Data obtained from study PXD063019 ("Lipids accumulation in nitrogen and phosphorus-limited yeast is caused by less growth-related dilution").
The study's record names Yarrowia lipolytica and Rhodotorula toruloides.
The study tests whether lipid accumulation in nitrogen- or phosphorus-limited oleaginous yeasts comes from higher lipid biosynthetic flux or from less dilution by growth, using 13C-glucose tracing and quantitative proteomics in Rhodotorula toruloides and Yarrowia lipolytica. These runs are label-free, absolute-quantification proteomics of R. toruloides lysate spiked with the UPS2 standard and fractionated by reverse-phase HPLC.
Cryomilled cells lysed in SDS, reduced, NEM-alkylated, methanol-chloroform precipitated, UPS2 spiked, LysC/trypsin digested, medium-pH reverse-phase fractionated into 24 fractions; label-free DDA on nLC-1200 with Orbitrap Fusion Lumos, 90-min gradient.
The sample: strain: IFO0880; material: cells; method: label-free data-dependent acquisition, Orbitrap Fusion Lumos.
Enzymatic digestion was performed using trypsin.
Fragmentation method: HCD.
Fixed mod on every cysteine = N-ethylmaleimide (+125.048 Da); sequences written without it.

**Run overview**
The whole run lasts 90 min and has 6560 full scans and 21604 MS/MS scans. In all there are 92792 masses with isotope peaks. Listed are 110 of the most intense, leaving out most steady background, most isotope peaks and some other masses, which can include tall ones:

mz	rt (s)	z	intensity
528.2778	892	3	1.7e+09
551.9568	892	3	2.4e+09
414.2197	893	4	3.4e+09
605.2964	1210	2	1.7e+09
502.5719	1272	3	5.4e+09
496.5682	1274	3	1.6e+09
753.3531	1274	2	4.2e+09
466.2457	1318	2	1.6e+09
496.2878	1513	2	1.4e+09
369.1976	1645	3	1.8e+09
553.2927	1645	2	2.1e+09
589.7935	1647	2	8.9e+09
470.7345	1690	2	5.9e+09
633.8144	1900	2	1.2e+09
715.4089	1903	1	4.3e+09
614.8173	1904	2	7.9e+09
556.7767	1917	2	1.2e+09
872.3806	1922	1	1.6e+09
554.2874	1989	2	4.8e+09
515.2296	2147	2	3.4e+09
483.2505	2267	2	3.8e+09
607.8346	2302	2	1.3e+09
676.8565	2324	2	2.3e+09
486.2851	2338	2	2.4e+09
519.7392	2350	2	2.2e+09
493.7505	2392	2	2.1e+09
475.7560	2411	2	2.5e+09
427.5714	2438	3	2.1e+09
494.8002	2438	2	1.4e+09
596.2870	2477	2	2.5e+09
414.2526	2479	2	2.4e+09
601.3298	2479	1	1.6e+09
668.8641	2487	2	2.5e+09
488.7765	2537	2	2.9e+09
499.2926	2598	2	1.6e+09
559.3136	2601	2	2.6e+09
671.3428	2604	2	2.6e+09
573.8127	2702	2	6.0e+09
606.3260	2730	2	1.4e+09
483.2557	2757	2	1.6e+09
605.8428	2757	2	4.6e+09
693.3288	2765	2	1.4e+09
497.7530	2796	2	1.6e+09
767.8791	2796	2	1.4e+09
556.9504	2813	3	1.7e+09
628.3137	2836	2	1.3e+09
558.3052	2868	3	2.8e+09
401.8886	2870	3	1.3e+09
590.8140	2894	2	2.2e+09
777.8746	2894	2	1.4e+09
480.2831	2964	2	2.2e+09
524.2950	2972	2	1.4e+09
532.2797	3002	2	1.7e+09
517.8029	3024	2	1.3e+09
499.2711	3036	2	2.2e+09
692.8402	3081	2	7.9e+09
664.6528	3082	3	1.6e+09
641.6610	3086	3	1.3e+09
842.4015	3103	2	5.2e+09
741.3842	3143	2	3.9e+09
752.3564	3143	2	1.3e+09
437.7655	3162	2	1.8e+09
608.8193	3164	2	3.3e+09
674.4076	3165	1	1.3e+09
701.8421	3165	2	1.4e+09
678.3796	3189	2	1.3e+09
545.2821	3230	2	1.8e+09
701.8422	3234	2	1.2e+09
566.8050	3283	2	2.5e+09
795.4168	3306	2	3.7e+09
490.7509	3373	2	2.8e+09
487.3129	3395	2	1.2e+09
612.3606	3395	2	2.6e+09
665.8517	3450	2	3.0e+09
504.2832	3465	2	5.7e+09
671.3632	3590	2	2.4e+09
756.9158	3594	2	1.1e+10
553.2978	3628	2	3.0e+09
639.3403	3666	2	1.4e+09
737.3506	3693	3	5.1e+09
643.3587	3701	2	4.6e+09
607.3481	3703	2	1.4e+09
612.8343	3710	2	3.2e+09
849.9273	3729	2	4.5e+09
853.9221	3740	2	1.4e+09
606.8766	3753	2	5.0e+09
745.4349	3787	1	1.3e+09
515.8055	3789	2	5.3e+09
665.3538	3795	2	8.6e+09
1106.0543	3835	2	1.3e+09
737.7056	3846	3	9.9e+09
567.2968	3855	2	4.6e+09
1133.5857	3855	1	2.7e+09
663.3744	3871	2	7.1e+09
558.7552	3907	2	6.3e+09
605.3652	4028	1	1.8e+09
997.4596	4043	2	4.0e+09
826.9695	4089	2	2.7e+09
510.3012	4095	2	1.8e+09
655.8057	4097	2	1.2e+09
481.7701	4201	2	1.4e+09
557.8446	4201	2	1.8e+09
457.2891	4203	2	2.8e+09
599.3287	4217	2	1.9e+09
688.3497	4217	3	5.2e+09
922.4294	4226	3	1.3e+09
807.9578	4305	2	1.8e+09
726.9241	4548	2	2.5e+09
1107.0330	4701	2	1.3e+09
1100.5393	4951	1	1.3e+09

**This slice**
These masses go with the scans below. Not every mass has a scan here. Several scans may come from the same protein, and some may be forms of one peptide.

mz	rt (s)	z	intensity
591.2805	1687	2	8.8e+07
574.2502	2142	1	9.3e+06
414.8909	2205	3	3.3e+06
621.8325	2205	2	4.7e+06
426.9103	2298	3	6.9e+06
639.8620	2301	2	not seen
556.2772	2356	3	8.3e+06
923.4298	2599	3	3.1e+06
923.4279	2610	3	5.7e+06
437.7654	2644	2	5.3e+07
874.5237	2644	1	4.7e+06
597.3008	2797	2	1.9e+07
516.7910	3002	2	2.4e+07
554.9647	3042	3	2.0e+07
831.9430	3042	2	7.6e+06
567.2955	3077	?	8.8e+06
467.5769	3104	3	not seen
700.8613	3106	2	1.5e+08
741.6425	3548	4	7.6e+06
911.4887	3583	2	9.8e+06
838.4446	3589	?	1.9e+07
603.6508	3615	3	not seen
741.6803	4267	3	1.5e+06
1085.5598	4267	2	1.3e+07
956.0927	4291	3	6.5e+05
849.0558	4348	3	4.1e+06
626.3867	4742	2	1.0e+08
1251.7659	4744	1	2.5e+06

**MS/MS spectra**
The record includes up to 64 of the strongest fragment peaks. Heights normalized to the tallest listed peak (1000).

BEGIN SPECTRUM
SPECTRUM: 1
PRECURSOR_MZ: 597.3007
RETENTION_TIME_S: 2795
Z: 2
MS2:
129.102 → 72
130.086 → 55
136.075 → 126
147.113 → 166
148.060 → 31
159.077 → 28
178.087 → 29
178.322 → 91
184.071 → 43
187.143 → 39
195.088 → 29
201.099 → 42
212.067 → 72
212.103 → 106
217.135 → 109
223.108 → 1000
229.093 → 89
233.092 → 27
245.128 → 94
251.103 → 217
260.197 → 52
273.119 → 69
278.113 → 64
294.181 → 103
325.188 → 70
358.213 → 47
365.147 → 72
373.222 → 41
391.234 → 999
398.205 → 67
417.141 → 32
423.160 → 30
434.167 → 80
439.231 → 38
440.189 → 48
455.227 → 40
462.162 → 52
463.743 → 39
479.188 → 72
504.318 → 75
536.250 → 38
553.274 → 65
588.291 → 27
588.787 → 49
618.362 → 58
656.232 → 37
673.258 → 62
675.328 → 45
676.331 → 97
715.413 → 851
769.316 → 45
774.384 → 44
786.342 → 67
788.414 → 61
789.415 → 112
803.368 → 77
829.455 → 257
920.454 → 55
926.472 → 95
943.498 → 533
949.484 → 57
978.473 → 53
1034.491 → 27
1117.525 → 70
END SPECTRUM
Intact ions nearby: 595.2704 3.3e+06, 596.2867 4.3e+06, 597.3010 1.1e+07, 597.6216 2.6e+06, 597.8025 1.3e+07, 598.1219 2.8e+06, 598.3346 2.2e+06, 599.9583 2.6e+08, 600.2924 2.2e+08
Hits:
* SYNNPNIPFK: 0.99
From: Thioredoxin-like [2Fe-2S] ferredoxin-domain containing protein (AAT19DRAFT_13214, A0A2T0ADW8)
Peak annotations:
y1-H2O+ 129.102
y1-NH3+ 130.086
Imm-Y 136.075
y1+ 147.113
NN-CO internal 201.099
NP internal 212.103
PF-CO internal 217.135
a2+ 223.108
NN internal 229.093
b2-H2O+ 233.092
PF internal 245.128
b2+ 251.103
YN internal 278.113
y2+ 294.181
PNI internal 325.188
y6++ 358.213
b3+ 365.147
y3-H2O+ 373.222
y3+ 391.234
NPNI internal 439.231
NNPN internal 440.189
b4-NH3+ 462.162
y8-NH3++ 463.743
b4+ 479.188
y4+ 504.318
prec-H2O++ 588.291
prec-NH3++ 588.787
y5+ 618.362
b6-NH3+ 673.258
y6+ 715.413
b7-NH3+ 786.342
b7+ 803.368
y7+ 829.455
y8-NH3+ 926.472
y8+ 943.498

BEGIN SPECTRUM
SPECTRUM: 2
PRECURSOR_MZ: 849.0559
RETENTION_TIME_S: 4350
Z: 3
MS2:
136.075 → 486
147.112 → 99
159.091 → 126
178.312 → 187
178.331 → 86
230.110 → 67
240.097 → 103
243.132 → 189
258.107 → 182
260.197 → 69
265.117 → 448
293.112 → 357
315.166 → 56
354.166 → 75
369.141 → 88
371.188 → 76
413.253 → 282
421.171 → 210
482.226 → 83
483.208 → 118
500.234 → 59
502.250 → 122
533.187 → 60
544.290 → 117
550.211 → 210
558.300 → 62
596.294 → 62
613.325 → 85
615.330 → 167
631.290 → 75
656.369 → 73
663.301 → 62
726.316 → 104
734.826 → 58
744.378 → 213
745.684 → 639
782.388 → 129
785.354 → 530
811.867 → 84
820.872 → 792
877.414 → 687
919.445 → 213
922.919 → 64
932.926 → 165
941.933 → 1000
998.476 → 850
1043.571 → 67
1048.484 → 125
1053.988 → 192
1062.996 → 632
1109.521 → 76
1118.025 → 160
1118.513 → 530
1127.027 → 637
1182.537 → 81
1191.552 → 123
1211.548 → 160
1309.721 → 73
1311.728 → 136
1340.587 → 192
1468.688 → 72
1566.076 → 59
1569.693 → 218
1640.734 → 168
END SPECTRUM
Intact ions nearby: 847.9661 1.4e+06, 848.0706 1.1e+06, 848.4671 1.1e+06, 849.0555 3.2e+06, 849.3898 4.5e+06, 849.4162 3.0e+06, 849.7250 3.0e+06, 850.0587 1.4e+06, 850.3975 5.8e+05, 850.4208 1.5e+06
Hits:
* YEQELEIATQEYEHYNNMLK: 0.99
From: BY PROTMAP: gi|472585185|gb|EMS22751.1| BAR adaptor protein [Rhodosporidium toruloides NP11] gi|647400049|emb|CDR45154.1| RHTO0S10e05644g1_1 [Rhodosporidium toruloides] (FGENESH: predicted gene_6.170, A0A0K3CFP3)
Peak annotations:
Imm-Y 136.075
y1+ 147.112
EQ-H2O internal 240.097
EL internal 243.132
EQ internal 258.107
y2+ 260.197
a2+ 265.117
b2+ 293.112
b3+ 421.171
EQEL internal 500.234
b4-NH3+ 533.187
b4+ 550.211
b5+ 663.301
y11-NH3++ 726.316
y11++ 734.826
y6+ 782.388
y12++ 785.354
y13-H2O++ 811.867
y13++ 820.872
y14++ 877.414
y7+ 919.445
y15-H2O++ 932.926
y15++ 941.933
y16++ 998.476
y8+ 1048.484
y17-H2O++ 1053.988
y17++ 1062.996
y18-H2O++ 1118.025
y18-NH3++ 1118.513
y18++ 1127.027
y19-H2O++ 1182.537
y19++ 1191.552
y9+ 1211.548
y10+ 1340.587
y12+ 1569.693
y13+ 1640.734

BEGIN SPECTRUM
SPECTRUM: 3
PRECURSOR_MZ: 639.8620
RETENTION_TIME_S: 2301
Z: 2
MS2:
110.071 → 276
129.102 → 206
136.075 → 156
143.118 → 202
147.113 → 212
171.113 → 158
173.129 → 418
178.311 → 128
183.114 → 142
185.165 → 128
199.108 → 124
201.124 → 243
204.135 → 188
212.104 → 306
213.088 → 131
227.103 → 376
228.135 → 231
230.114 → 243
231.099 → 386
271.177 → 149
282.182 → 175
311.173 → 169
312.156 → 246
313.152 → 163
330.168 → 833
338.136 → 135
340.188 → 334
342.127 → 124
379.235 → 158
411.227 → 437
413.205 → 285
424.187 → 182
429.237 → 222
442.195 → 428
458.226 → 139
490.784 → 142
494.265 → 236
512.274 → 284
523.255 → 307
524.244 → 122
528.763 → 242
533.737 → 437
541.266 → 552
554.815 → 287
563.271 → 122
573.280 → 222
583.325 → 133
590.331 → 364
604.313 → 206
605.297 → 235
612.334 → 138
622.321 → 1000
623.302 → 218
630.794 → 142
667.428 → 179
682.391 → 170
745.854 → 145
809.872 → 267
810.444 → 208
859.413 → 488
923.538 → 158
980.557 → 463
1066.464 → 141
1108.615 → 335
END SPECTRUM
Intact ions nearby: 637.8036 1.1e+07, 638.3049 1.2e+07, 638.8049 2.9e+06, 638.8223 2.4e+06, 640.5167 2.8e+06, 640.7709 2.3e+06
Hits:
* VAGAGLQVEHLGK: 0.99
From: Diphthine--ammonia ligase (FGENESH: predicted gene_13.238, A0A0K3CPB8)
Peak annotations:
Imm-H 110.071
y1-H2O+ 129.102
a2+ 143.118
y1+ 147.113
b2+ 171.113
y2+ 204.135
b3+ 228.135
y9++ 490.784
y11++ 554.815
y5+ 583.325
y12++ 590.331
y6+ 682.391
y7+ 810.444
y8+ 923.538
y9+ 980.557
y11+ 1108.615

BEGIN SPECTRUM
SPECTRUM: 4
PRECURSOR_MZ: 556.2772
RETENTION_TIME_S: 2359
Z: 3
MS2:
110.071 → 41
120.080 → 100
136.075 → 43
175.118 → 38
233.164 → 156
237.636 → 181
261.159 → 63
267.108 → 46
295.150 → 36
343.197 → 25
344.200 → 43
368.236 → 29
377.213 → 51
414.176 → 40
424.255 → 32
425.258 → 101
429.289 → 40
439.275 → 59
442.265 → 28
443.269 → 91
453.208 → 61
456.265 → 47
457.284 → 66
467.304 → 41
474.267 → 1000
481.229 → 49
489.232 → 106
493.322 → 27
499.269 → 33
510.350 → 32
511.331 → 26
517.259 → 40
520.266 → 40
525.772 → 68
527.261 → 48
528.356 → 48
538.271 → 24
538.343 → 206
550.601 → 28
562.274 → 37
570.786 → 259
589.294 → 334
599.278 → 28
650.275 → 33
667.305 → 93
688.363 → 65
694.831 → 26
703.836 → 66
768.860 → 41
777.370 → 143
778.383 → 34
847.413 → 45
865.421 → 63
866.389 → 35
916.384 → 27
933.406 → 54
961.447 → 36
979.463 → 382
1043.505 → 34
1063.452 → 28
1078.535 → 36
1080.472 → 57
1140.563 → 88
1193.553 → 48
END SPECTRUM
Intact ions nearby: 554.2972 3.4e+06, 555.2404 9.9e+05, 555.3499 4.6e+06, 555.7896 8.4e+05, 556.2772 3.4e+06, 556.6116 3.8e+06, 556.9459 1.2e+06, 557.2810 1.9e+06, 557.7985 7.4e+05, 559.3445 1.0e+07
Hits:
* LFEHPPGSNVDPTTR: 0.99
From: BY PROTMAP: gi|472581076|gb|EMS18831.1| glutathione transferase omega-1 [Rhodosporidium toruloides NP11] gi|647403154|emb|CDR49312.1| RHTO0S25e01024g1_1 [Rhodosporidium toruloides] (FGENESH: predicted gene_9.389, A0A0K3CKG3)
Peak annotations:
Imm-H 110.071
Imm-F 120.080
y1+ 175.118
a2+ 233.164
y4++ 237.636
b2+ 261.159
EH internal 267.108
y5++ 295.150
y3+ 377.213
FEH internal 414.176
PPGSN internal 453.208
y4+ 474.267
b9-H2O++ 481.229
a4+ 499.269
b4+ 527.261
prec-NH3+++ 550.601
y11-NH3++ 562.274
y11++ 570.786
y5+ 589.294
y6+ 688.363
y13-H2O++ 694.831
y13++ 703.836
y14-NH3++ 768.860
y14++ 777.370
b7+ 778.383
b8-H2O+ 847.413
b8+ 865.421
b9-H2O+ 961.447
b9+ 979.463
y10+ 1043.505
b10+ 1078.535
y11+ 1140.563
b11+ 1193.553

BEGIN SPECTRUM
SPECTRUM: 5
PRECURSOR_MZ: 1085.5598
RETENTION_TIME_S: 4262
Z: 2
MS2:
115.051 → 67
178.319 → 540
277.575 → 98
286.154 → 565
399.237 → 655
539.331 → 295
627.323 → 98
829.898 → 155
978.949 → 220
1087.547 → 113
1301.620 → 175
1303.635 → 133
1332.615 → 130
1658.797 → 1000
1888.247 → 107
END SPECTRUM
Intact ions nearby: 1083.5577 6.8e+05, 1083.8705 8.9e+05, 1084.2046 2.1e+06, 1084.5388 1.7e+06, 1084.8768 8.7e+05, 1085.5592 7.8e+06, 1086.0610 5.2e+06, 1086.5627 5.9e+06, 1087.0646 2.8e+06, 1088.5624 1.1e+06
Hits:
* VWIIPASASASASSSSEPPIGR: 0.90
From: Ribosomal protein S9/S16-domain containing protein (FGENESH: predicted gene_3.396, A0A0K3C8M3)
Peak annotations:
b2+ 286.154
b3+ 399.237
y5+ 539.331
y18++ 829.898
y11+ 1087.547
y14+ 1332.615
y18+ 1658.797

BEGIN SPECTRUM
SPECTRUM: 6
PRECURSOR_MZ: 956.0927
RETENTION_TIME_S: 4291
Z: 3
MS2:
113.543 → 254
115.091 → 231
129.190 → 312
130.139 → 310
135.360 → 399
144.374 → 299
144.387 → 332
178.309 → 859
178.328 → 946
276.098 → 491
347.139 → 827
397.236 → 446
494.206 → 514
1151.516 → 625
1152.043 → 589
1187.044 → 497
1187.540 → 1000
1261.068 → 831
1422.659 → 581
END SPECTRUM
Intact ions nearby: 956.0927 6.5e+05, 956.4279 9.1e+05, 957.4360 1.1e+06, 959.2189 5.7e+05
Hits:
* M[+15.9949]QAFATSTYGADALATDGLETMHYER: 0.60
From: BY PROTMAP: gi|472585185|gb|EMS22751.1| BAR adaptor protein [Rhodosporidium toruloides NP11] gi|647400049|emb|CDR45154.1| RHTO0S10e05644g1_1 [Rhodosporidium toruloides] (FGENESH: predicted gene_6.170, A0A0K3CFP3), if the peptide is right
Peak annotations:
b2+ 276.098
b3+ 347.139
b4+ 494.206
y21++ 1151.516
y22++ 1187.044
y22++ iso1 1187.540
y12+ 1422.659

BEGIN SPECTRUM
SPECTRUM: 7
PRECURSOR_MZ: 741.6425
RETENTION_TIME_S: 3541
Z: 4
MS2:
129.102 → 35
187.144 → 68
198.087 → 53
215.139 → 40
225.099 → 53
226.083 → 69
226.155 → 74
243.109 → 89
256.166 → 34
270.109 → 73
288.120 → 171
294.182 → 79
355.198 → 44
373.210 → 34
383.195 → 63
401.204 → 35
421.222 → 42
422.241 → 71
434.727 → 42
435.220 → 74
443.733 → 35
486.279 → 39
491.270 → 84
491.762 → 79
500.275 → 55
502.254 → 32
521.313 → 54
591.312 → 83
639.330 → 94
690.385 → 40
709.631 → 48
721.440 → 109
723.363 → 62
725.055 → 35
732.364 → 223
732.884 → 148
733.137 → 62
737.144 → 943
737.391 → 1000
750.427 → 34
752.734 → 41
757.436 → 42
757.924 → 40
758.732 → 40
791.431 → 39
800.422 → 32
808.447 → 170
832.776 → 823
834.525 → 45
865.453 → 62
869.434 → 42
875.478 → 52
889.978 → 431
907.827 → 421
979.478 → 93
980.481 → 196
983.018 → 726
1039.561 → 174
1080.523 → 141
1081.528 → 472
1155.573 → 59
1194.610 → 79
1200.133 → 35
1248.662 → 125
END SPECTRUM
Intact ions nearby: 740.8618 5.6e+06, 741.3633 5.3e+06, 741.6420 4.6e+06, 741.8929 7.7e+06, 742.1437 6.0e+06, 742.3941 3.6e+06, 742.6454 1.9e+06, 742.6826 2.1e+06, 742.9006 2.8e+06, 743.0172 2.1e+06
Hits:
* QNPKPPSHLWYTARPTLNATVSSLER: 0.90
From: Ribosomal protein S9/S16-domain containing protein (FGENESH: predicted gene_3.396, A0A0K3C8M3)
Peak annotations:
TL-CO internal 187.144
TL internal 215.139
b2-H2O+ 225.099
b2-NH3+ 226.083
PK internal 226.155
b2+ 243.109
b8-H2O++ 434.727
b8-NH3++ 435.220
b8++ 443.733
b9-H2O++ 491.270
b9-NH3++ 491.762
b9++ 500.275
y5+ 591.312
y6+ 690.385
y25++++ 709.631
b19+++ 725.055
prec-H2O++++ 737.144
prec-NH3++++ 737.391
y14++ 757.924
b20+++ 758.732
y7+ 791.431
y21+++ 800.422
y15++ 808.447
y22+++ 832.776
b8-NH3+ 869.434
y23+++ 875.478
y16++ 889.978
y24+++ 907.827
y17++ 983.018
y18++ 1039.561
y21++ 1200.133
y22++ 1248.662

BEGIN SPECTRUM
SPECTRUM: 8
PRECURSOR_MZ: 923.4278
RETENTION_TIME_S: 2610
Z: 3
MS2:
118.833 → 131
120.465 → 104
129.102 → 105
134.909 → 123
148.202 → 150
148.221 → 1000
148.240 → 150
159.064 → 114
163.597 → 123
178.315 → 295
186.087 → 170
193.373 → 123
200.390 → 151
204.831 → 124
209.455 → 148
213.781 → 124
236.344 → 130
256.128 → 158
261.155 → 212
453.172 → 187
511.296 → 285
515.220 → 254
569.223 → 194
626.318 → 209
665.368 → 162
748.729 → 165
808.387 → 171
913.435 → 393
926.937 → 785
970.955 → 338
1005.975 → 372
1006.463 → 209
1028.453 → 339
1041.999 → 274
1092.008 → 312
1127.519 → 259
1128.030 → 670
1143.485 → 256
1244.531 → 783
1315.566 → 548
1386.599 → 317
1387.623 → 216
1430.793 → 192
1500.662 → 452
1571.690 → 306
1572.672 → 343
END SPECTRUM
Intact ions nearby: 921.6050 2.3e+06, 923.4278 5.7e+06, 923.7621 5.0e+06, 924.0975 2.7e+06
Hits:
* ANGSNAATAASPALANAATDDSDAEHLNK: 0.99
From: Poly(A) polymerase (FGENESH: predicted gene_9.278, A0A0K3CPF2)
Peak annotations:
y1-H2O+ 129.102
b2+ 186.087
ASP internal 256.128
y2+ 261.155
DAEH internal 453.172
y4+ 511.296
b6+ 515.220
b7-NH3+ 569.223
y7-H2O+ 808.387
y8+ 913.435
y18++ 926.937
y20++ 1005.975
y9+ 1028.453
y22++ 1092.008
y23++ 1127.519
y23++ iso1 1128.030
y10+ 1143.485
y11+ 1244.531
y12+ 1315.566
y13+ 1386.599
y14+ 1500.662
y15+ 1571.690

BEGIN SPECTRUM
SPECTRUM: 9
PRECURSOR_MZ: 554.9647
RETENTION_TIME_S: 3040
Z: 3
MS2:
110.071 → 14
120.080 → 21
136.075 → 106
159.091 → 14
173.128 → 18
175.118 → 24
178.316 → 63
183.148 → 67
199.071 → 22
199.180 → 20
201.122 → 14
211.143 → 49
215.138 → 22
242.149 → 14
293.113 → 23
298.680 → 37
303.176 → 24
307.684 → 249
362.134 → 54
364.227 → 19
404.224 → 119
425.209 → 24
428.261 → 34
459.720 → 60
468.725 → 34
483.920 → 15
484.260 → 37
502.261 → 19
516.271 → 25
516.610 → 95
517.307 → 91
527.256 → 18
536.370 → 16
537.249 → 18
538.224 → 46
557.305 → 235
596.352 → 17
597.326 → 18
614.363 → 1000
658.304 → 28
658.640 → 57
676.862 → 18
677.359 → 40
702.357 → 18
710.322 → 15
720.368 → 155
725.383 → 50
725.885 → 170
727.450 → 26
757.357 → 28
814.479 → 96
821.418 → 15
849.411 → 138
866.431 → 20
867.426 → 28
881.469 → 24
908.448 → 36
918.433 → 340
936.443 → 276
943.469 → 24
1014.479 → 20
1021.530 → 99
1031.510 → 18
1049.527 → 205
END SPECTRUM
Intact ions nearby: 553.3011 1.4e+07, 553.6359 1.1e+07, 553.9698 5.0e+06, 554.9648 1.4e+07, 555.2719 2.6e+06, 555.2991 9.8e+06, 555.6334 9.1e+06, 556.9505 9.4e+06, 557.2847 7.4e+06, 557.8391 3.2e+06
Hits:
* RATVEYESLPLTAGR: 0.99
From: BY PROTMAP: gi|472586270|gb|EMS23798.1| integral membrane protein [Rhodosporidium toruloides NP11] gi|647397644|emb|CDR40853.1| RHTO0S05e07954g1_1 [Rhodosporidium toruloides] (FGENESH: predicted gene_12.188, A0A0K3CN97)
Peak annotations:
Imm-Y 136.075
TV-CO internal 173.128
y1+ 175.118
LP-CO internal 183.148
TV internal 201.122
LP internal 211.143
LT internal 215.138
EY internal 293.113
y6-H2O++ 298.680
y3+ 303.176
y6++ 307.684
y7++ 364.227
y4+ 404.224
b7++ 425.209
b4+ 428.261
b8-H2O++ 459.720
b8++ 468.725
y5+ 517.307
b5+ 557.305
y6-H2O+ 596.352
y6+ 614.363
b6-H2O+ 702.357
b6+ 720.368
y7+ 727.450
y8+ 814.479
a7+ 821.418
b7+ 849.411
a8+ 908.448
b8-H2O+ 918.433
b8+ 936.443
a9+ 1021.530
b9-H2O+ 1031.510
b9+ 1049.527

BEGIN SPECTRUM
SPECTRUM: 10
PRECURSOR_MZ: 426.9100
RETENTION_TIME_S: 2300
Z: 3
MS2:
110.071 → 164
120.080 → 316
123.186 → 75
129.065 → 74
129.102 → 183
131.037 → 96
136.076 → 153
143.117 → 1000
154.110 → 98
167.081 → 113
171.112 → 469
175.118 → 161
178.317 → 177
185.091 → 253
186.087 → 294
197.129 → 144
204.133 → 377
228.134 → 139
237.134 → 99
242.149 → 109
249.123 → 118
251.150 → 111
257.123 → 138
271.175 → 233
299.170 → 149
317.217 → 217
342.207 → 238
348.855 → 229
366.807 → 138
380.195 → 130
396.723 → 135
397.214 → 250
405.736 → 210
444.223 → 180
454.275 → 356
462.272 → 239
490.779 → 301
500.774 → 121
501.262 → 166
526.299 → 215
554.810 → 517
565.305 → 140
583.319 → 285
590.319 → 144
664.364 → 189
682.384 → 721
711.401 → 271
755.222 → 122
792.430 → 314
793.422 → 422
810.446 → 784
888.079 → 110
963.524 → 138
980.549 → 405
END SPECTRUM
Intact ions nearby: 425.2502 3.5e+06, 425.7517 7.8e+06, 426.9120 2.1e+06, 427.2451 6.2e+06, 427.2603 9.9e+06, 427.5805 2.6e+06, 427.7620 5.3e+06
The same neutral mass as scan 3, at another charge and at about the same time. The peaks in common include that scan's y2+, y5+, y6+, y7+, y9+, y9++, y11++ and y12++.
Hits:
* VAGAGLQVEHLGK: 0.99
From: Diphthine--ammonia ligase (FGENESH: predicted gene_13.238, A0A0K3CPB8)
Peak annotations:
Imm-H 110.071
AG internal 129.065
y1-H2O+ 129.102
a2+ 143.117
b2+ 171.112
GAG internal 186.087
y2+ 204.133
b3+ 228.134
LQ internal 242.149
HL internal 251.150
AGAG internal 257.123
a4+ 271.175
b4+ 299.170
y3+ 317.217
y7-H2O++ 396.723
y7-NH3++ 397.214
y4+ 454.275
y8++ 462.272
y9++ 490.779
y10++ 526.299
y11++ 554.810
y5-H2O+ 565.305
y5+ 583.319
y12++ 590.319
y6+ 682.384
y7-H2O+ 792.430
y7-NH3+ 793.422
y7+ 810.446
y9-NH3+ 963.524
y9+ 980.549

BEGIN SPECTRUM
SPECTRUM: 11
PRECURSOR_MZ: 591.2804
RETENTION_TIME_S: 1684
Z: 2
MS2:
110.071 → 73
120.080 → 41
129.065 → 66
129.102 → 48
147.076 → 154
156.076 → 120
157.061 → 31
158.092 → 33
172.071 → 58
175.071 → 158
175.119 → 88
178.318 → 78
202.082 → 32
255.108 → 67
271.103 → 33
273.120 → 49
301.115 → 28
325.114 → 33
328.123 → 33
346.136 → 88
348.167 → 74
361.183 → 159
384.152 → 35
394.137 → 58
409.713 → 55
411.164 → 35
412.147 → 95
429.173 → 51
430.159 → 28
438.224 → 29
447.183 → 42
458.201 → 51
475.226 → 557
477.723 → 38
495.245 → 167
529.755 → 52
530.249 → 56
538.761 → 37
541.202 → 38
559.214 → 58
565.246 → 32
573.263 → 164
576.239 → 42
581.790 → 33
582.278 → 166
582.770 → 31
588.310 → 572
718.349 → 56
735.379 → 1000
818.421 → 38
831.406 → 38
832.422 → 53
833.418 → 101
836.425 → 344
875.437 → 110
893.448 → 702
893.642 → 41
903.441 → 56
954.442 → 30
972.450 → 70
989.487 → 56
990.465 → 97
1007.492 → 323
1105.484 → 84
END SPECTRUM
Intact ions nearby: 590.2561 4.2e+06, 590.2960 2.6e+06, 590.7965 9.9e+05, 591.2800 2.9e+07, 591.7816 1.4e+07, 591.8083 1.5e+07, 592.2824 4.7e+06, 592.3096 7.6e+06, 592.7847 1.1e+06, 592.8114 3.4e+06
Hits:
* SSNGTFINGER: 0.99
From: FHA domain-containing protein (FGENESH: predicted gene_13.219, A0A0K3CNH3)
Peak annotations:
Imm-F 120.080
a2+ 147.076
b2-H2O+ 157.061
y1-NH3+ 158.092
NG internal 172.071
b2+ 175.071
y1+ 175.119
SN internal 202.082
NGT-H2O internal 255.108
b3-H2O+ 271.103
NGT internal 273.120
NGE internal 301.115
b4-H2O+ 328.123
b4+ 346.136
y3+ 361.183
y7-H2O++ 409.713
b5-H2O+ 429.173
b5-NH3+ 430.159
y8-H2O++ 438.224
b5+ 447.183
y4-NH3+ 458.201
y4+ 475.226
y9-H2O++ 495.245
y10-H2O++ 538.761
b6-H2O+ 576.239
prec-H2O++ 582.278
prec-NH3++ 582.770
y5+ 588.310
y6-NH3+ 718.349
y6+ 735.379
y7-H2O+ 818.421
y7+ 836.425
y8-H2O+ 875.437
y8+ 893.448
y9-H2O+ 989.487
y9-NH3+ 990.465
y9+ 1007.492

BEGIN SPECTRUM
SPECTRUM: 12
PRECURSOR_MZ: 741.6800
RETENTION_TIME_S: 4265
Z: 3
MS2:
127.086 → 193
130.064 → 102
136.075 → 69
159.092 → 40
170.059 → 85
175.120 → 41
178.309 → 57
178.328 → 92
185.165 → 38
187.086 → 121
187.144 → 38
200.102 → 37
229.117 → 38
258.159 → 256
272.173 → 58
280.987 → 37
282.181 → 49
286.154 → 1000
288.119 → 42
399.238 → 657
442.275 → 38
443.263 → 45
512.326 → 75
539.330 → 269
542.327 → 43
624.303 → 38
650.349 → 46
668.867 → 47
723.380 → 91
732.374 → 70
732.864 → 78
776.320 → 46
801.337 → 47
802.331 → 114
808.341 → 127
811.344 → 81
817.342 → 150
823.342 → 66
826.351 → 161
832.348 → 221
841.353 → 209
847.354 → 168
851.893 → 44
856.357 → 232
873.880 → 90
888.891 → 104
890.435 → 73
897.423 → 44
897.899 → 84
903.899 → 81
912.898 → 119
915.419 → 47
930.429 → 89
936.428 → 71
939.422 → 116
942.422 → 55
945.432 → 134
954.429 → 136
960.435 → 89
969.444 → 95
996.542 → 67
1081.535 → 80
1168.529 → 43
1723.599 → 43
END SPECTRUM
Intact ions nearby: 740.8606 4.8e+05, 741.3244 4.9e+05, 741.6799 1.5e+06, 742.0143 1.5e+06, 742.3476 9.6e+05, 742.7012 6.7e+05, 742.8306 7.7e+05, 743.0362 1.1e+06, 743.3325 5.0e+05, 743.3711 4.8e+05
Hits:
* VWIIPASASASASSSSEPPIGR with an iron(III) ion in place of three protons (+52.911 Da); the site is not settled: 0.40
From: Ribosomal protein S9/S16-domain containing protein (FGENESH: predicted gene_3.396, A0A0K3C8M3), if the peptide is right
Peak annotations:
Imm-W 159.092
y1+ 175.120
a2+ 258.159
IPA internal 282.181
b2+ 286.154
b3+ 399.238
y4+ 442.275
b4+ 512.326
y5+ 539.330
y18-H2O++ 847.354
y18++ 856.357
y19-H2O++ 903.899
y19++ 912.898
y20-H2O++ 960.435
y20++ 969.444
b10+ 996.542

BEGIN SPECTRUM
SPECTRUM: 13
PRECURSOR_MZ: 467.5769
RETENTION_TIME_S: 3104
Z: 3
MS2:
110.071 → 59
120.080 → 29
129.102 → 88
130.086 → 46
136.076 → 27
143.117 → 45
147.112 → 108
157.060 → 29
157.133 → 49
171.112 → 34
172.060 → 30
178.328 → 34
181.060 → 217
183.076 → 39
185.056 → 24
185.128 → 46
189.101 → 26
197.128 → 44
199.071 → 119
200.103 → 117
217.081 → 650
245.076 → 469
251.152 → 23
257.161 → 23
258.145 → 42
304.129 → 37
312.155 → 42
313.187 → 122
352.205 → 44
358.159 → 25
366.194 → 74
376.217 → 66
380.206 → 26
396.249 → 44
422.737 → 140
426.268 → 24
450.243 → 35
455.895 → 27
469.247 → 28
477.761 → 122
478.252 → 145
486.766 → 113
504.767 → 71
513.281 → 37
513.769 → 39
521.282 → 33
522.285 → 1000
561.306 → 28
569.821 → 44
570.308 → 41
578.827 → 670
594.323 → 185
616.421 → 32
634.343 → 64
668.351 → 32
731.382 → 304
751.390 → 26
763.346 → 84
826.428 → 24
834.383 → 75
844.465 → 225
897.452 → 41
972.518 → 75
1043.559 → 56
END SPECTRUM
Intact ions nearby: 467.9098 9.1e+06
Hits:
* DEIAQLHAFTQK: 0.99
From: RHTO0S03e11518g1_1 (RHTO0S_03e11518g, A0A061ANA0)
Peak annotations:
Imm-H 110.071
Imm-F 120.080
y1-H2O+ 129.102
y1-NH3+ 130.086
y1+ 147.112
IA-CO internal 157.133
IA internal 185.128
AQ internal 200.103
a2+ 217.081
b2+ 245.076
y2-H2O+ 257.161
y2-NH3+ 258.145
IAQ internal 313.187
b3+ 358.159
y6++ 366.194
y3+ 376.217
y7++ 422.737
IAQL internal 426.268
AQLH internal 450.243
y8-H2O++ 477.761
y8-NH3++ 478.252
y8++ 486.766
y9-H2O++ 513.281
y9-NH3++ 513.769
y9++ 522.285
y10-H2O++ 569.821
y10-NH3++ 570.308
y10++ 578.827
y5+ 594.323
y11-H2O++ 634.343
y6+ 731.382
y7+ 844.465
y8+ 972.518
y9+ 1043.559

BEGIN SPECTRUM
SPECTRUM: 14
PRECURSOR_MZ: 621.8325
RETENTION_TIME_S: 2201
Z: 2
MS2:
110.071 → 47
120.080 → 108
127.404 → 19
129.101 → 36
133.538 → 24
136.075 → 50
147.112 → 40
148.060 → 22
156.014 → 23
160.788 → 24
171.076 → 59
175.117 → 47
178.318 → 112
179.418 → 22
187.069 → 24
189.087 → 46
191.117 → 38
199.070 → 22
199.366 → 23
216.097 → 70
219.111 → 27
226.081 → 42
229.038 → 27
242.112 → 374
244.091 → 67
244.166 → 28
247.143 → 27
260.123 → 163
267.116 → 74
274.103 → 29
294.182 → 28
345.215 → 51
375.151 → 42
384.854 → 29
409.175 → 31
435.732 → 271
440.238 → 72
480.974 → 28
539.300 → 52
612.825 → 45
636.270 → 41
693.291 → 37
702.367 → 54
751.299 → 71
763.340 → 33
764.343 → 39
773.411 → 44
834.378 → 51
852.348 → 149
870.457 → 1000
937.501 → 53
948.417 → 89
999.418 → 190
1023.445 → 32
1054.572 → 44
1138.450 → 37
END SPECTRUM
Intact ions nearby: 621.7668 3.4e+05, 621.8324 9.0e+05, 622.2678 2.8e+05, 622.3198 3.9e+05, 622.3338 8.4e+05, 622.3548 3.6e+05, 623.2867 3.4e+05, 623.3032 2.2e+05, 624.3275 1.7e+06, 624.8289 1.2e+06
Hits:
* STALPAYVHAGR: 0.99
From: Poly(A) polymerase (FGENESH: predicted gene_9.278, A0A0K3CPF2)
Peak annotations:
Imm-H 110.071
Imm-Y 136.075
b2-H2O+ 171.076
y1+ 175.117
b2+ 189.087
b3-H2O+ 242.112
b3+ 260.123
y8++ 435.732
y4+ 440.238
y5+ 539.300
prec-H2O++ 612.825
y6+ 702.367
y7+ 773.411
y8+ 870.457
y10+ 1054.572

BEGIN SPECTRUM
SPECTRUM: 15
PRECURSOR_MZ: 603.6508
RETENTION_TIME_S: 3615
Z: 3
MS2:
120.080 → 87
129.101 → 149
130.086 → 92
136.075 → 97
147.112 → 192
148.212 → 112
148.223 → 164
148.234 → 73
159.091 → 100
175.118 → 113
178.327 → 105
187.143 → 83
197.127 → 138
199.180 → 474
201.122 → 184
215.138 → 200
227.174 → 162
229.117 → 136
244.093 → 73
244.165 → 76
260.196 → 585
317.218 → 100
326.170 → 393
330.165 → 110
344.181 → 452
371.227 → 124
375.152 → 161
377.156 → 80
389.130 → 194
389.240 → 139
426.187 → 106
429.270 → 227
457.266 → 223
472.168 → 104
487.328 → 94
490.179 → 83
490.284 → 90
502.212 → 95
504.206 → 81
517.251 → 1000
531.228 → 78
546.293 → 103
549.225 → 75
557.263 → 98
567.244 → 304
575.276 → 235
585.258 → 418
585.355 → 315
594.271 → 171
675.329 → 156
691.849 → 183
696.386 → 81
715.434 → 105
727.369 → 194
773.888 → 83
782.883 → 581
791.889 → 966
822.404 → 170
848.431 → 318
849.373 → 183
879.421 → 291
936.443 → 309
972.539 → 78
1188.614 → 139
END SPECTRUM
Hits:
* LLEAGHSEGEALDGLGLK: 0.99
From: DNA-directed RNA polymerases I, II, and III subunit RPABC5 (AAT19DRAFT_11859, A0A061BAN5)
Peak annotations:
y1-H2O+ 129.101
y1-NH3+ 130.086
y1+ 147.112
a2+ 199.180
b2+ 227.174
y5++ 244.165
y2+ 260.196
y3+ 317.218
y5+ 487.328
y14++ 691.849
y7+ 715.434
y15++ 727.369
y16-H2O++ 782.883
y16++ 791.889
y17++ 848.431
y10+ 972.539
y12+ 1188.614

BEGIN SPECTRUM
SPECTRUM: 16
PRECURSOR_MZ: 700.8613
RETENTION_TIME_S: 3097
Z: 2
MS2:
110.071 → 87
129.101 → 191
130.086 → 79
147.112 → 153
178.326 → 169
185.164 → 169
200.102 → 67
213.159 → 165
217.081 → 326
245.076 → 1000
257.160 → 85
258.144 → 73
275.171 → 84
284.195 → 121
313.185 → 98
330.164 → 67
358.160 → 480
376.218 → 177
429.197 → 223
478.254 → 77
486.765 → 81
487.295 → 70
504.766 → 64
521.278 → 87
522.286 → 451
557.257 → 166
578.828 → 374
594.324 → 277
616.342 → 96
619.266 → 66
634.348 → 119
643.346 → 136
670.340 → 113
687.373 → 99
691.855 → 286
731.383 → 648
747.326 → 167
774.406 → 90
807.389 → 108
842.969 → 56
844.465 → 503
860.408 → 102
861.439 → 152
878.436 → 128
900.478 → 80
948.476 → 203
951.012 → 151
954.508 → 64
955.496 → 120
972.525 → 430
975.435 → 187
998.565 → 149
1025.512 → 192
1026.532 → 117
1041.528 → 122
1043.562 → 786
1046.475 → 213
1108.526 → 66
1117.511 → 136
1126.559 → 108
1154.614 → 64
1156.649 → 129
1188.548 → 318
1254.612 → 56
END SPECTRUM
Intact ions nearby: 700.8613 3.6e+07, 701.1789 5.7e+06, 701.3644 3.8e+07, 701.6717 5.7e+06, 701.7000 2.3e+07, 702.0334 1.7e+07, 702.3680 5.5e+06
The same neutral mass as scan 13, at another charge and at about the same time. The peaks in common include scan 13's y5+, y6+, y7+, y8+, y8++, y9+, y9++ and y10++.
Hits:
* DEIAQLHAFTQK: 0.99
From: RHTO0S03e11518g1_1 (RHTO0S_03e11518g, A0A061ANA0)
Peak annotations:
Imm-H 110.071
y1-H2O+ 129.101
y1-NH3+ 130.086
y1+ 147.112
AQ internal 200.102
a2+ 217.081
b2+ 245.076
y2-H2O+ 257.160
y2-NH3+ 258.144
y2+ 275.171
IAQ internal 313.185
a3+ 330.164
b3+ 358.160
y3+ 376.218
b4+ 429.197
y8-NH3++ 478.254
y8++ 486.765
y9++ 522.286
b5+ 557.257
y10++ 578.828
y5+ 594.324
y11-H2O++ 634.348
y11++ 643.346
b6+ 670.340
prec-H2O++ 691.855
y6+ 731.383
b7+ 807.389
y7+ 844.465
b8+ 878.436
y8-H2O+ 954.508
y8-NH3+ 955.496
y8+ 972.525
b9+ 1025.512
y9-NH3+ 1026.532
y9+ 1043.562
b10-H2O+ 1108.526
b10+ 1126.559
y10+ 1156.649
b11+ 1254.612
Probably mixed in: SNTDVRPGTLISSSAELQAR/3 at m/z 701.36, with y4+ 487.295, y5+ 616.342, y6+ 687.373, y7+ 774.406, y8+ 861.439, y9+ 948.476, b10+ 1041.528, b11+ 1154.614

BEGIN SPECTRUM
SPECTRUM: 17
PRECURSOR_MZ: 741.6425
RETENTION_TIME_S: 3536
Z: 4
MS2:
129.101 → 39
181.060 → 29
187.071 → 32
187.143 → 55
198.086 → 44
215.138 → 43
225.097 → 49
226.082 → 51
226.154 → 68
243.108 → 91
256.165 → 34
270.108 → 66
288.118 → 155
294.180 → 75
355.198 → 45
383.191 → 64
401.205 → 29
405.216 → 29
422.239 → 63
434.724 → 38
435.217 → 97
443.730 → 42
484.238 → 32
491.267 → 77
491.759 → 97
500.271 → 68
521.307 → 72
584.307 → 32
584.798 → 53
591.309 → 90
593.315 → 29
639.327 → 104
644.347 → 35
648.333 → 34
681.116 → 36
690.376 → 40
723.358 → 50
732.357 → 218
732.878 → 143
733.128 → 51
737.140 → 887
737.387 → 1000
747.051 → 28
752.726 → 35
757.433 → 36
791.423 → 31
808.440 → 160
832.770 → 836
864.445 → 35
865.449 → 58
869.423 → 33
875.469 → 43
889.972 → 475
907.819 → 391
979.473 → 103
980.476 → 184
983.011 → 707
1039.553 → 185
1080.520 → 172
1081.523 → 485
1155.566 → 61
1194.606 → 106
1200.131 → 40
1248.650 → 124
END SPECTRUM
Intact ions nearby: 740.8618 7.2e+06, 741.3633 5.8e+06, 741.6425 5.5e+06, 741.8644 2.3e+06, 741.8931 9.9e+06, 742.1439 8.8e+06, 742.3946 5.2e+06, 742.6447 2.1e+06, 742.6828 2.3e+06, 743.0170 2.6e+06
The same precursor as scan 7 and at about the same time. Shared peaks include scan 7's y16++, y17++, y18++, y21++, y22++, y22+++, y23+++ and y24+++.
Hits:
* QNPKPPSHLWYTARPTLNATVSSLER: 0.90
From: Ribosomal protein S9/S16-domain containing protein (FGENESH: predicted gene_3.396, A0A0K3C8M3)
Peak annotations:
TL-CO internal 187.143
TL internal 215.138
b2-H2O+ 225.097
b2-NH3+ 226.082
PK internal 226.154
b2+ 243.108
b8-H2O++ 434.724
b8-NH3++ 435.217
b8++ 443.730
b9-H2O++ 491.267
b9-NH3++ 491.759
b9++ 500.271
b10-H2O++ 584.307
b10-NH3++ 584.798
y5+ 591.309
b10++ 593.315
y12++ 644.347
y24++++ 681.116
y6+ 690.376
prec-H2O++++ 737.140
prec-NH3++++ 737.387
y7+ 791.423
y15++ 808.440
y22+++ 832.770
b8-NH3+ 869.423
y23+++ 875.469
y16++ 889.972
y24+++ 907.819
y17++ 983.011
y18++ 1039.553
y21++ 1200.131
y22++ 1248.650

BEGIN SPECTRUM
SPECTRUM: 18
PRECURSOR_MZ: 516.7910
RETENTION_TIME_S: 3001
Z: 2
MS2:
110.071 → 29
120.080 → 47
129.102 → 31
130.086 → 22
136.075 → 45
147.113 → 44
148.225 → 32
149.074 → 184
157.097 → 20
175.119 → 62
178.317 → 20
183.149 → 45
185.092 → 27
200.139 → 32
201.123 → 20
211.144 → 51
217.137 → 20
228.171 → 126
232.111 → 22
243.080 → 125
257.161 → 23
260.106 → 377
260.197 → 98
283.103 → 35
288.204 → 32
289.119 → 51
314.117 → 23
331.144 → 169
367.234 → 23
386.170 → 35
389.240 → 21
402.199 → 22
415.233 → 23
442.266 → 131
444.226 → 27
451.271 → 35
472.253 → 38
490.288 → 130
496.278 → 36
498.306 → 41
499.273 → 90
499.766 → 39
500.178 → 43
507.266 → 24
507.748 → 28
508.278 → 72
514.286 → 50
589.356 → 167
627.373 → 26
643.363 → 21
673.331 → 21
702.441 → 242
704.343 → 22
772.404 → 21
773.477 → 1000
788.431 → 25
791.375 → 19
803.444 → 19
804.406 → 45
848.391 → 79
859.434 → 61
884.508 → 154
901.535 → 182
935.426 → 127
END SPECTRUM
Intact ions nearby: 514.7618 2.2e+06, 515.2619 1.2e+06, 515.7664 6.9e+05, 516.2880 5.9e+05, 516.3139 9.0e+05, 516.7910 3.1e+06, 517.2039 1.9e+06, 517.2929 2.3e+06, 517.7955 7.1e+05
Hits:
* MQALVTEIK: 0.99
From: Cytochrome c oxidase assembly protein COX20, mitochondrial (FGENESH: predicted gene_14.169, A0A0K3CP41)
Peak annotations:
y1-H2O+ 129.102
y1-NH3+ 130.086
y1+ 147.113
VT internal 201.123
a2+ 232.111
b2-NH3+ 243.080
b2+ 260.106
y2+ 260.197
b3-NH3+ 314.117
b3+ 331.144
y3+ 389.240
y8-H2O++ 442.266
b4+ 444.226
y8++ 451.271
y4+ 490.288
prec-NH3++ 508.278
y5+ 589.356
y6+ 702.441
y7+ 773.477
y8-NH3+ 884.508
y8+ 901.535

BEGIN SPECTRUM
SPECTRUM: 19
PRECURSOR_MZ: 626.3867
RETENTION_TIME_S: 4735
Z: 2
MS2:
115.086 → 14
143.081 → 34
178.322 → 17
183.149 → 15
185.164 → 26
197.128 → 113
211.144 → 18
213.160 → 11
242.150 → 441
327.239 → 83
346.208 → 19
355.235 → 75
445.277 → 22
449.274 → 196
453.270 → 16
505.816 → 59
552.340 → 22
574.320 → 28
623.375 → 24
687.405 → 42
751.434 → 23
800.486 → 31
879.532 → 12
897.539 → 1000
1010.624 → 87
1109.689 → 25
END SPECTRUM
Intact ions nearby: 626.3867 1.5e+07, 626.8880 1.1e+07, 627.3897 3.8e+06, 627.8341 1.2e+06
Hits:
* AAVIPLLEVAQK: 0.99
From: Thioredoxin-like [2Fe-2S] ferredoxin-domain containing protein (AAT19DRAFT_13214, A0A2T0ADW8)
Peak annotations:
a2+ 115.086
b2+ 143.081
IP-CO internal 183.149
VI-CO internal 185.164
IP internal 211.144
VI internal 213.160
b3+ 242.150
a4+ 327.239
y3+ 346.208
b4+ 355.235
y4+ 445.277
y8++ 449.274
PLLE internal 453.270
y9++ 505.816
PLLEV internal 552.340
y5+ 574.320
PLLEVA internal 623.375
y6+ 687.405
y7+ 800.486
y8-H2O+ 879.532
y8+ 897.539
y9+ 1010.624
y10+ 1109.689

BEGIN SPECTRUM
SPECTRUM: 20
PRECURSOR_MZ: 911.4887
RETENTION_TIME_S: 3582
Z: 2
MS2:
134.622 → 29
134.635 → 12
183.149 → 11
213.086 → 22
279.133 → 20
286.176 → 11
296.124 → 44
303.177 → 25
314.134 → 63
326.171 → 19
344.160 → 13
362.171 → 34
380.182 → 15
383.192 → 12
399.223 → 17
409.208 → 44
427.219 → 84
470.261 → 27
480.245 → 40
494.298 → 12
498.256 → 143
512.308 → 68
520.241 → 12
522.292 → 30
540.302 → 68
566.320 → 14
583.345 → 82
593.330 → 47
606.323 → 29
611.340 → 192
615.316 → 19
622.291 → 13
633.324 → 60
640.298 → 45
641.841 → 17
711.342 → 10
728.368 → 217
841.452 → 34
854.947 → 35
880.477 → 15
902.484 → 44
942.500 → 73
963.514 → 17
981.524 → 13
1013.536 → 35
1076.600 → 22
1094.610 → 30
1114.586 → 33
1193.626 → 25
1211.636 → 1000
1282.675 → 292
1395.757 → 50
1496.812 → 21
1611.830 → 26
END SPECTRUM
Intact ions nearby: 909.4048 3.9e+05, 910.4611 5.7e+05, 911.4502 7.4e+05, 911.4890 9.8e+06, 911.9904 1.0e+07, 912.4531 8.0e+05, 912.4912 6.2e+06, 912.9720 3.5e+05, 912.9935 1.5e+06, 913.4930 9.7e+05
Hits:
* LPDTLAPTATIPAGAEQR: 0.99
From: BY PROTMAP: gi|472581323|gb|EMS19067.1| Set and Cytidine deaminase-like domain containing protein [Rhodosporidium toruloides NP11] gi|647399877|emb|CDR44858.1| RHTO0S10e01926g1_1 [Rhodosporidium to... (FGENESH: predicted gene_6.320, A0A0K3CG34)
Peak annotations:
a2+ 183.149
PD internal 213.086
TLA internal 286.176
PDT-H2O internal 296.124
y2+ 303.177
PDT internal 314.134
b3+ 326.171
a4+ 399.223
b4-H2O+ 409.208
b4+ 427.219
PDTLA internal 498.256
a5+ 512.308
b5-H2O+ 522.292
b5+ 540.302
a6+ 583.345
b6-H2O+ 593.330
y12++ 606.323
b6+ 611.340
y13-NH3++ 633.324
y13++ 641.841
y7-NH3+ 711.342
y7+ 728.368
y8+ 841.452
y17++ 854.947
b9+ 880.477
prec-H2O++ 902.484
y9+ 942.500
b10-H2O+ 963.514
b10+ 981.524
y10+ 1013.536
b11-H2O+ 1076.600
b11+ 1094.610
y11+ 1114.586
y12-H2O+ 1193.626
y12+ 1211.636
y13+ 1282.675
y14+ 1395.757
y15+ 1496.812
y16+ 1611.830

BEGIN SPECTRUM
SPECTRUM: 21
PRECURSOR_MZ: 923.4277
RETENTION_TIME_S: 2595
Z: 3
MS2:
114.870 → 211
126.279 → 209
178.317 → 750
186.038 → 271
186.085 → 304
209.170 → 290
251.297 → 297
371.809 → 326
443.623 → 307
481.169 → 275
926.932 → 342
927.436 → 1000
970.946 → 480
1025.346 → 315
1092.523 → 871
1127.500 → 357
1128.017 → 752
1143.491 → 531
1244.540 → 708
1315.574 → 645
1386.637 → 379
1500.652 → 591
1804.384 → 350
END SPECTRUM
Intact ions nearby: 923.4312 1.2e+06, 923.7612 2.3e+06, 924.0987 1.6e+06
The same precursor as scan 8 and at about the same time. Recurring here: that scan's b2+, y10+, y11+, y12+, y14+ and y18++.
Hits:
* ANGSNAATAASPALANAATDDSDAEHLNK: 0.90
From: Poly(A) polymerase (FGENESH: predicted gene_9.278, A0A0K3CPF2)
Peak annotations:
b2+ 186.085
y18++ 926.932
y10+ 1143.491
y11+ 1244.540
y12+ 1315.574
y14+ 1500.652

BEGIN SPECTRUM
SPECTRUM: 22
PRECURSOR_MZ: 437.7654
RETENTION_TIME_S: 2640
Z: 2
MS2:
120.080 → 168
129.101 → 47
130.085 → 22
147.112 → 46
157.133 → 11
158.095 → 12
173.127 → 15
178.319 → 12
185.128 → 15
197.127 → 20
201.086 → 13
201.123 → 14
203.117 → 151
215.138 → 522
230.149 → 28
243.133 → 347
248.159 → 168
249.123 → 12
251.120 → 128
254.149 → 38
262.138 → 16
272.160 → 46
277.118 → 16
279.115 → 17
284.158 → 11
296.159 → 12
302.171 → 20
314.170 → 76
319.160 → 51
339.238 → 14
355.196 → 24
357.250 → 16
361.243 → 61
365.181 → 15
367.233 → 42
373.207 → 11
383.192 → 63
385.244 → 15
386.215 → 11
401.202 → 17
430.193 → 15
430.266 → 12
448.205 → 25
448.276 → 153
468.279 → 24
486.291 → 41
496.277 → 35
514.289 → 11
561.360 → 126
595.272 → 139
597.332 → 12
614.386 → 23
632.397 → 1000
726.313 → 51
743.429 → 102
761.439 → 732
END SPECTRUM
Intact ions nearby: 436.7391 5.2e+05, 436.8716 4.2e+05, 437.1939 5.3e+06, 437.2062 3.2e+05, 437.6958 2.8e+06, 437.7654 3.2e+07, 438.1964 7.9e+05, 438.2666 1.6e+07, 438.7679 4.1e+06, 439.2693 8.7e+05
Hits:
* IEALSITK: 0.99
From: BY PROTMAP: gi|472585185|gb|EMS22751.1| BAR adaptor protein [Rhodosporidium toruloides NP11] gi|647400049|emb|CDR45154.1| RHTO0S10e05644g1_1 [Rhodosporidium toruloides] (FGENESH: predicted gene_6.170, A0A0K3CFP3)
Peak annotations:
y1-H2O+ 129.101
y1-NH3+ 130.085
y1+ 147.112
AL-CO internal 157.133
LS-CO internal 173.127
AL internal 185.128
EA internal 201.086
LS internal 201.123
a2+ 215.138
y2-H2O+ 230.149
b2+ 243.133
y2+ 248.159
ALS-H2O internal 254.149
ALS internal 272.160
SIT-H2O internal 284.158
b3-H2O+ 296.159
SIT internal 302.171
b3+ 314.170
y3+ 361.243
ALSI internal 385.244
EALS internal 401.202
y4-H2O+ 430.266
y4+ 448.276
a5+ 486.291
b5-H2O+ 496.277
b5+ 514.289
y5+ 561.360
y6-H2O+ 614.386
y6+ 632.397
y7-H2O+ 743.429
y7+ 761.439

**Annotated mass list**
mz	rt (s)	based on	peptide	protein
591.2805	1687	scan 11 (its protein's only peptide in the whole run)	SSNGTFINGER	FHA domain-containing protein (A0A0K3CNH3) (rests on one peptide)
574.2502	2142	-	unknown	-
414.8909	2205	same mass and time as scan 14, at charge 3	STALPAYVHAGR	Poly(A) polymerase (A0A0K3CPF2)
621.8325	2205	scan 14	STALPAYVHAGR	Poly(A) polymerase (A0A0K3CPF2)
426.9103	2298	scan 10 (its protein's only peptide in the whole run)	VAGAGLQVEHLGK	Diphthine--ammonia ligase (A0A0K3CPB8) (rests on one peptide)
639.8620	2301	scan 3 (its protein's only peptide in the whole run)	VAGAGLQVEHLGK	Diphthine--ammonia ligase (A0A0K3CPB8) (rests on one peptide)
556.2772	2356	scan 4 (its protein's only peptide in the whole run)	LFEHPPGSNVDPTTR	BY PROTMAP: gi|472581076|gb|EMS18831.1| glutathione transferase omega-1 [Rhodosporidium toruloides NP11] gi|647403154|emb|CDR49312.1| RHTO0S25e01024g1_1 [Rhodosporidium toruloides] (A0A0K3CKG3) (rests on one peptide)
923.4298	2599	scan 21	ANGSNAATAASPALANAATDDSDAEHLNK	Poly(A) polymerase (A0A0K3CPF2)
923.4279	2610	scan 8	ANGSNAATAASPALANAATDDSDAEHLNK	Poly(A) polymerase (A0A0K3CPF2)
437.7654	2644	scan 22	IEALSITK	BY PROTMAP: gi|472585185|gb|EMS22751.1| BAR adaptor protein [Rhodosporidium toruloides NP11] gi|647400049|emb|CDR45154.1| RHTO0S10e05644g1_1 [Rhodosporidium toruloides] (A0A0K3CFP3)
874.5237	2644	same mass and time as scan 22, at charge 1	IEALSITK	BY PROTMAP: gi|472585185|gb|EMS22751.1| BAR adaptor protein [Rhodosporidium toruloides NP11] gi|647400049|emb|CDR45154.1| RHTO0S10e05644g1_1 [Rhodosporidium toruloides] (A0A0K3CFP3)
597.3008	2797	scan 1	SYNNPNIPFK	Thioredoxin-like [2Fe-2S] ferredoxin-domain containing protein (A0A2T0ADW8)
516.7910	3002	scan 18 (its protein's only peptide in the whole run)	MQALVTEIK	Cytochrome c oxidase assembly protein COX20, mitochondrial (A0A0K3CP41) (rests on one peptide)
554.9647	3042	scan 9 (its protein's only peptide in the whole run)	RATVEYESLPLTAGR	BY PROTMAP: gi|472586270|gb|EMS23798.1| integral membrane protein [Rhodosporidium toruloides NP11] gi|647397644|emb|CDR40853.1| RHTO0S05e07954g1_1 [Rhodosporidium toruloides] (A0A0K3CN97) (rests on one peptide)
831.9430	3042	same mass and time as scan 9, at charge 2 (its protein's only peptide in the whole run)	RATVEYESLPLTAGR	BY PROTMAP: gi|472586270|gb|EMS23798.1| integral membrane protein [Rhodosporidium toruloides NP11] gi|647397644|emb|CDR40853.1| RHTO0S05e07954g1_1 [Rhodosporidium toruloides] (A0A0K3CN97) (rests on one peptide)
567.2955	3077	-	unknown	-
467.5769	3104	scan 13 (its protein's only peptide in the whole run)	DEIAQLHAFTQK	RHTO0S03e11518g1_1 (A0A061ANA0) (rests on one peptide)
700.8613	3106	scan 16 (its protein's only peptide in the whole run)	DEIAQLHAFTQK	RHTO0S03e11518g1_1 (A0A061ANA0) (rests on one peptide)
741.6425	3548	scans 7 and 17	QNPKPPSHLWYTARPTLNATVSSLER	Ribosomal protein S9/S16-domain containing protein (A0A0K3C8M3)
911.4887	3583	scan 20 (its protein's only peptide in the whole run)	LPDTLAPTATIPAGAEQR	BY PROTMAP: gi|472581323|gb|EMS19067.1| Set and Cytidine deaminase-like domain containing protein [Rhodosporidium toruloides NP11] gi|647399877|emb|CDR44858.1| RHTO0S10e01926g1_1 [Rhodosporidium to... (A0A0K3CG34) (rests on one peptide)
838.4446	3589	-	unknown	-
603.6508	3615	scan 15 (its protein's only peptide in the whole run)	LLEAGHSEGEALDGLGLK	DNA-directed RNA polymerases I, II, and III subunit RPABC5 (A0A061BAN5) (rests on one peptide)
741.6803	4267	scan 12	VWIIPASASASASSSSEPPIGR, carrying an iron(III) ion in place of three protons (+52.911 Da) at an undetermined site (only a guess)	Ribosomal protein S9/S16-domain containing protein (A0A0K3C8M3), if the peptide is right
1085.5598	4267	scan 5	VWIIPASASASASSSSEPPIGR	Ribosomal protein S9/S16-domain containing protein (A0A0K3C8M3)
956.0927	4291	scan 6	M[+15.9949]QAFATSTYGADALATDGLETMHYER (uncertain)	BY PROTMAP: gi|472585185|gb|EMS22751.1| BAR adaptor protein [Rhodosporidium toruloides NP11] gi|647400049|emb|CDR45154.1| RHTO0S10e05644g1_1 [Rhodosporidium toruloides] (A0A0K3CFP3), if the peptide is right
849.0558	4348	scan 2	YEQELEIATQEYEHYNNMLK	BY PROTMAP: gi|472585185|gb|EMS22751.1| BAR adaptor protein [Rhodosporidium toruloides NP11] gi|647400049|emb|CDR45154.1| RHTO0S10e05644g1_1 [Rhodosporidium toruloides] (A0A0K3CFP3)
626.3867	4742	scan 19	AAVIPLLEVAQK	Thioredoxin-like [2Fe-2S] ferredoxin-domain containing protein (A0A2T0ADW8)
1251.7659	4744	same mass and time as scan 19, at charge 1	AAVIPLLEVAQK	Thioredoxin-like [2Fe-2S] ferredoxin-domain containing protein (A0A2T0ADW8)

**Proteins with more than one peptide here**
- Scans 1 and 19: 2 peptides of Thioredoxin-like [2Fe-2S] ferredoxin-domain containing protein (AAT19DRAFT_13214, A0A2T0ADW8). These scans cover residues 33-42 and 65-76 of its 241 residues.
- Scans 2 and 22: 2 peptides of BY PROTMAP: gi|472585185|gb|EMS22751.1| BAR adaptor protein [Rhodosporidium toruloides NP11] gi|647400049|emb|CDR45154.1| RHTO0S10e05644g1_1 [Rhodosporidium toruloides] (FGENESH: predicted gene_6.170, A0A0K3CFP3). These scans cover residues 179-198 and 267-274 of its 416 residues. Scan 6 may belong here too.
- Scans 5, 7 and 17: 2 peptides of Ribosomal protein S9/S16-domain containing protein (FGENESH: predicted gene_3.396, A0A0K3C8M3). These scans cover residues 48-73 and 262-283 of its 399 residues. Scan 12 may belong here too.
- Scans 8, 14 and 21: 2 peptides of Poly(A) polymerase (FGENESH: predicted gene_9.278, A0A0K3CPF2). These scans cover residues 524-535 and 553-581 of its 703 residues.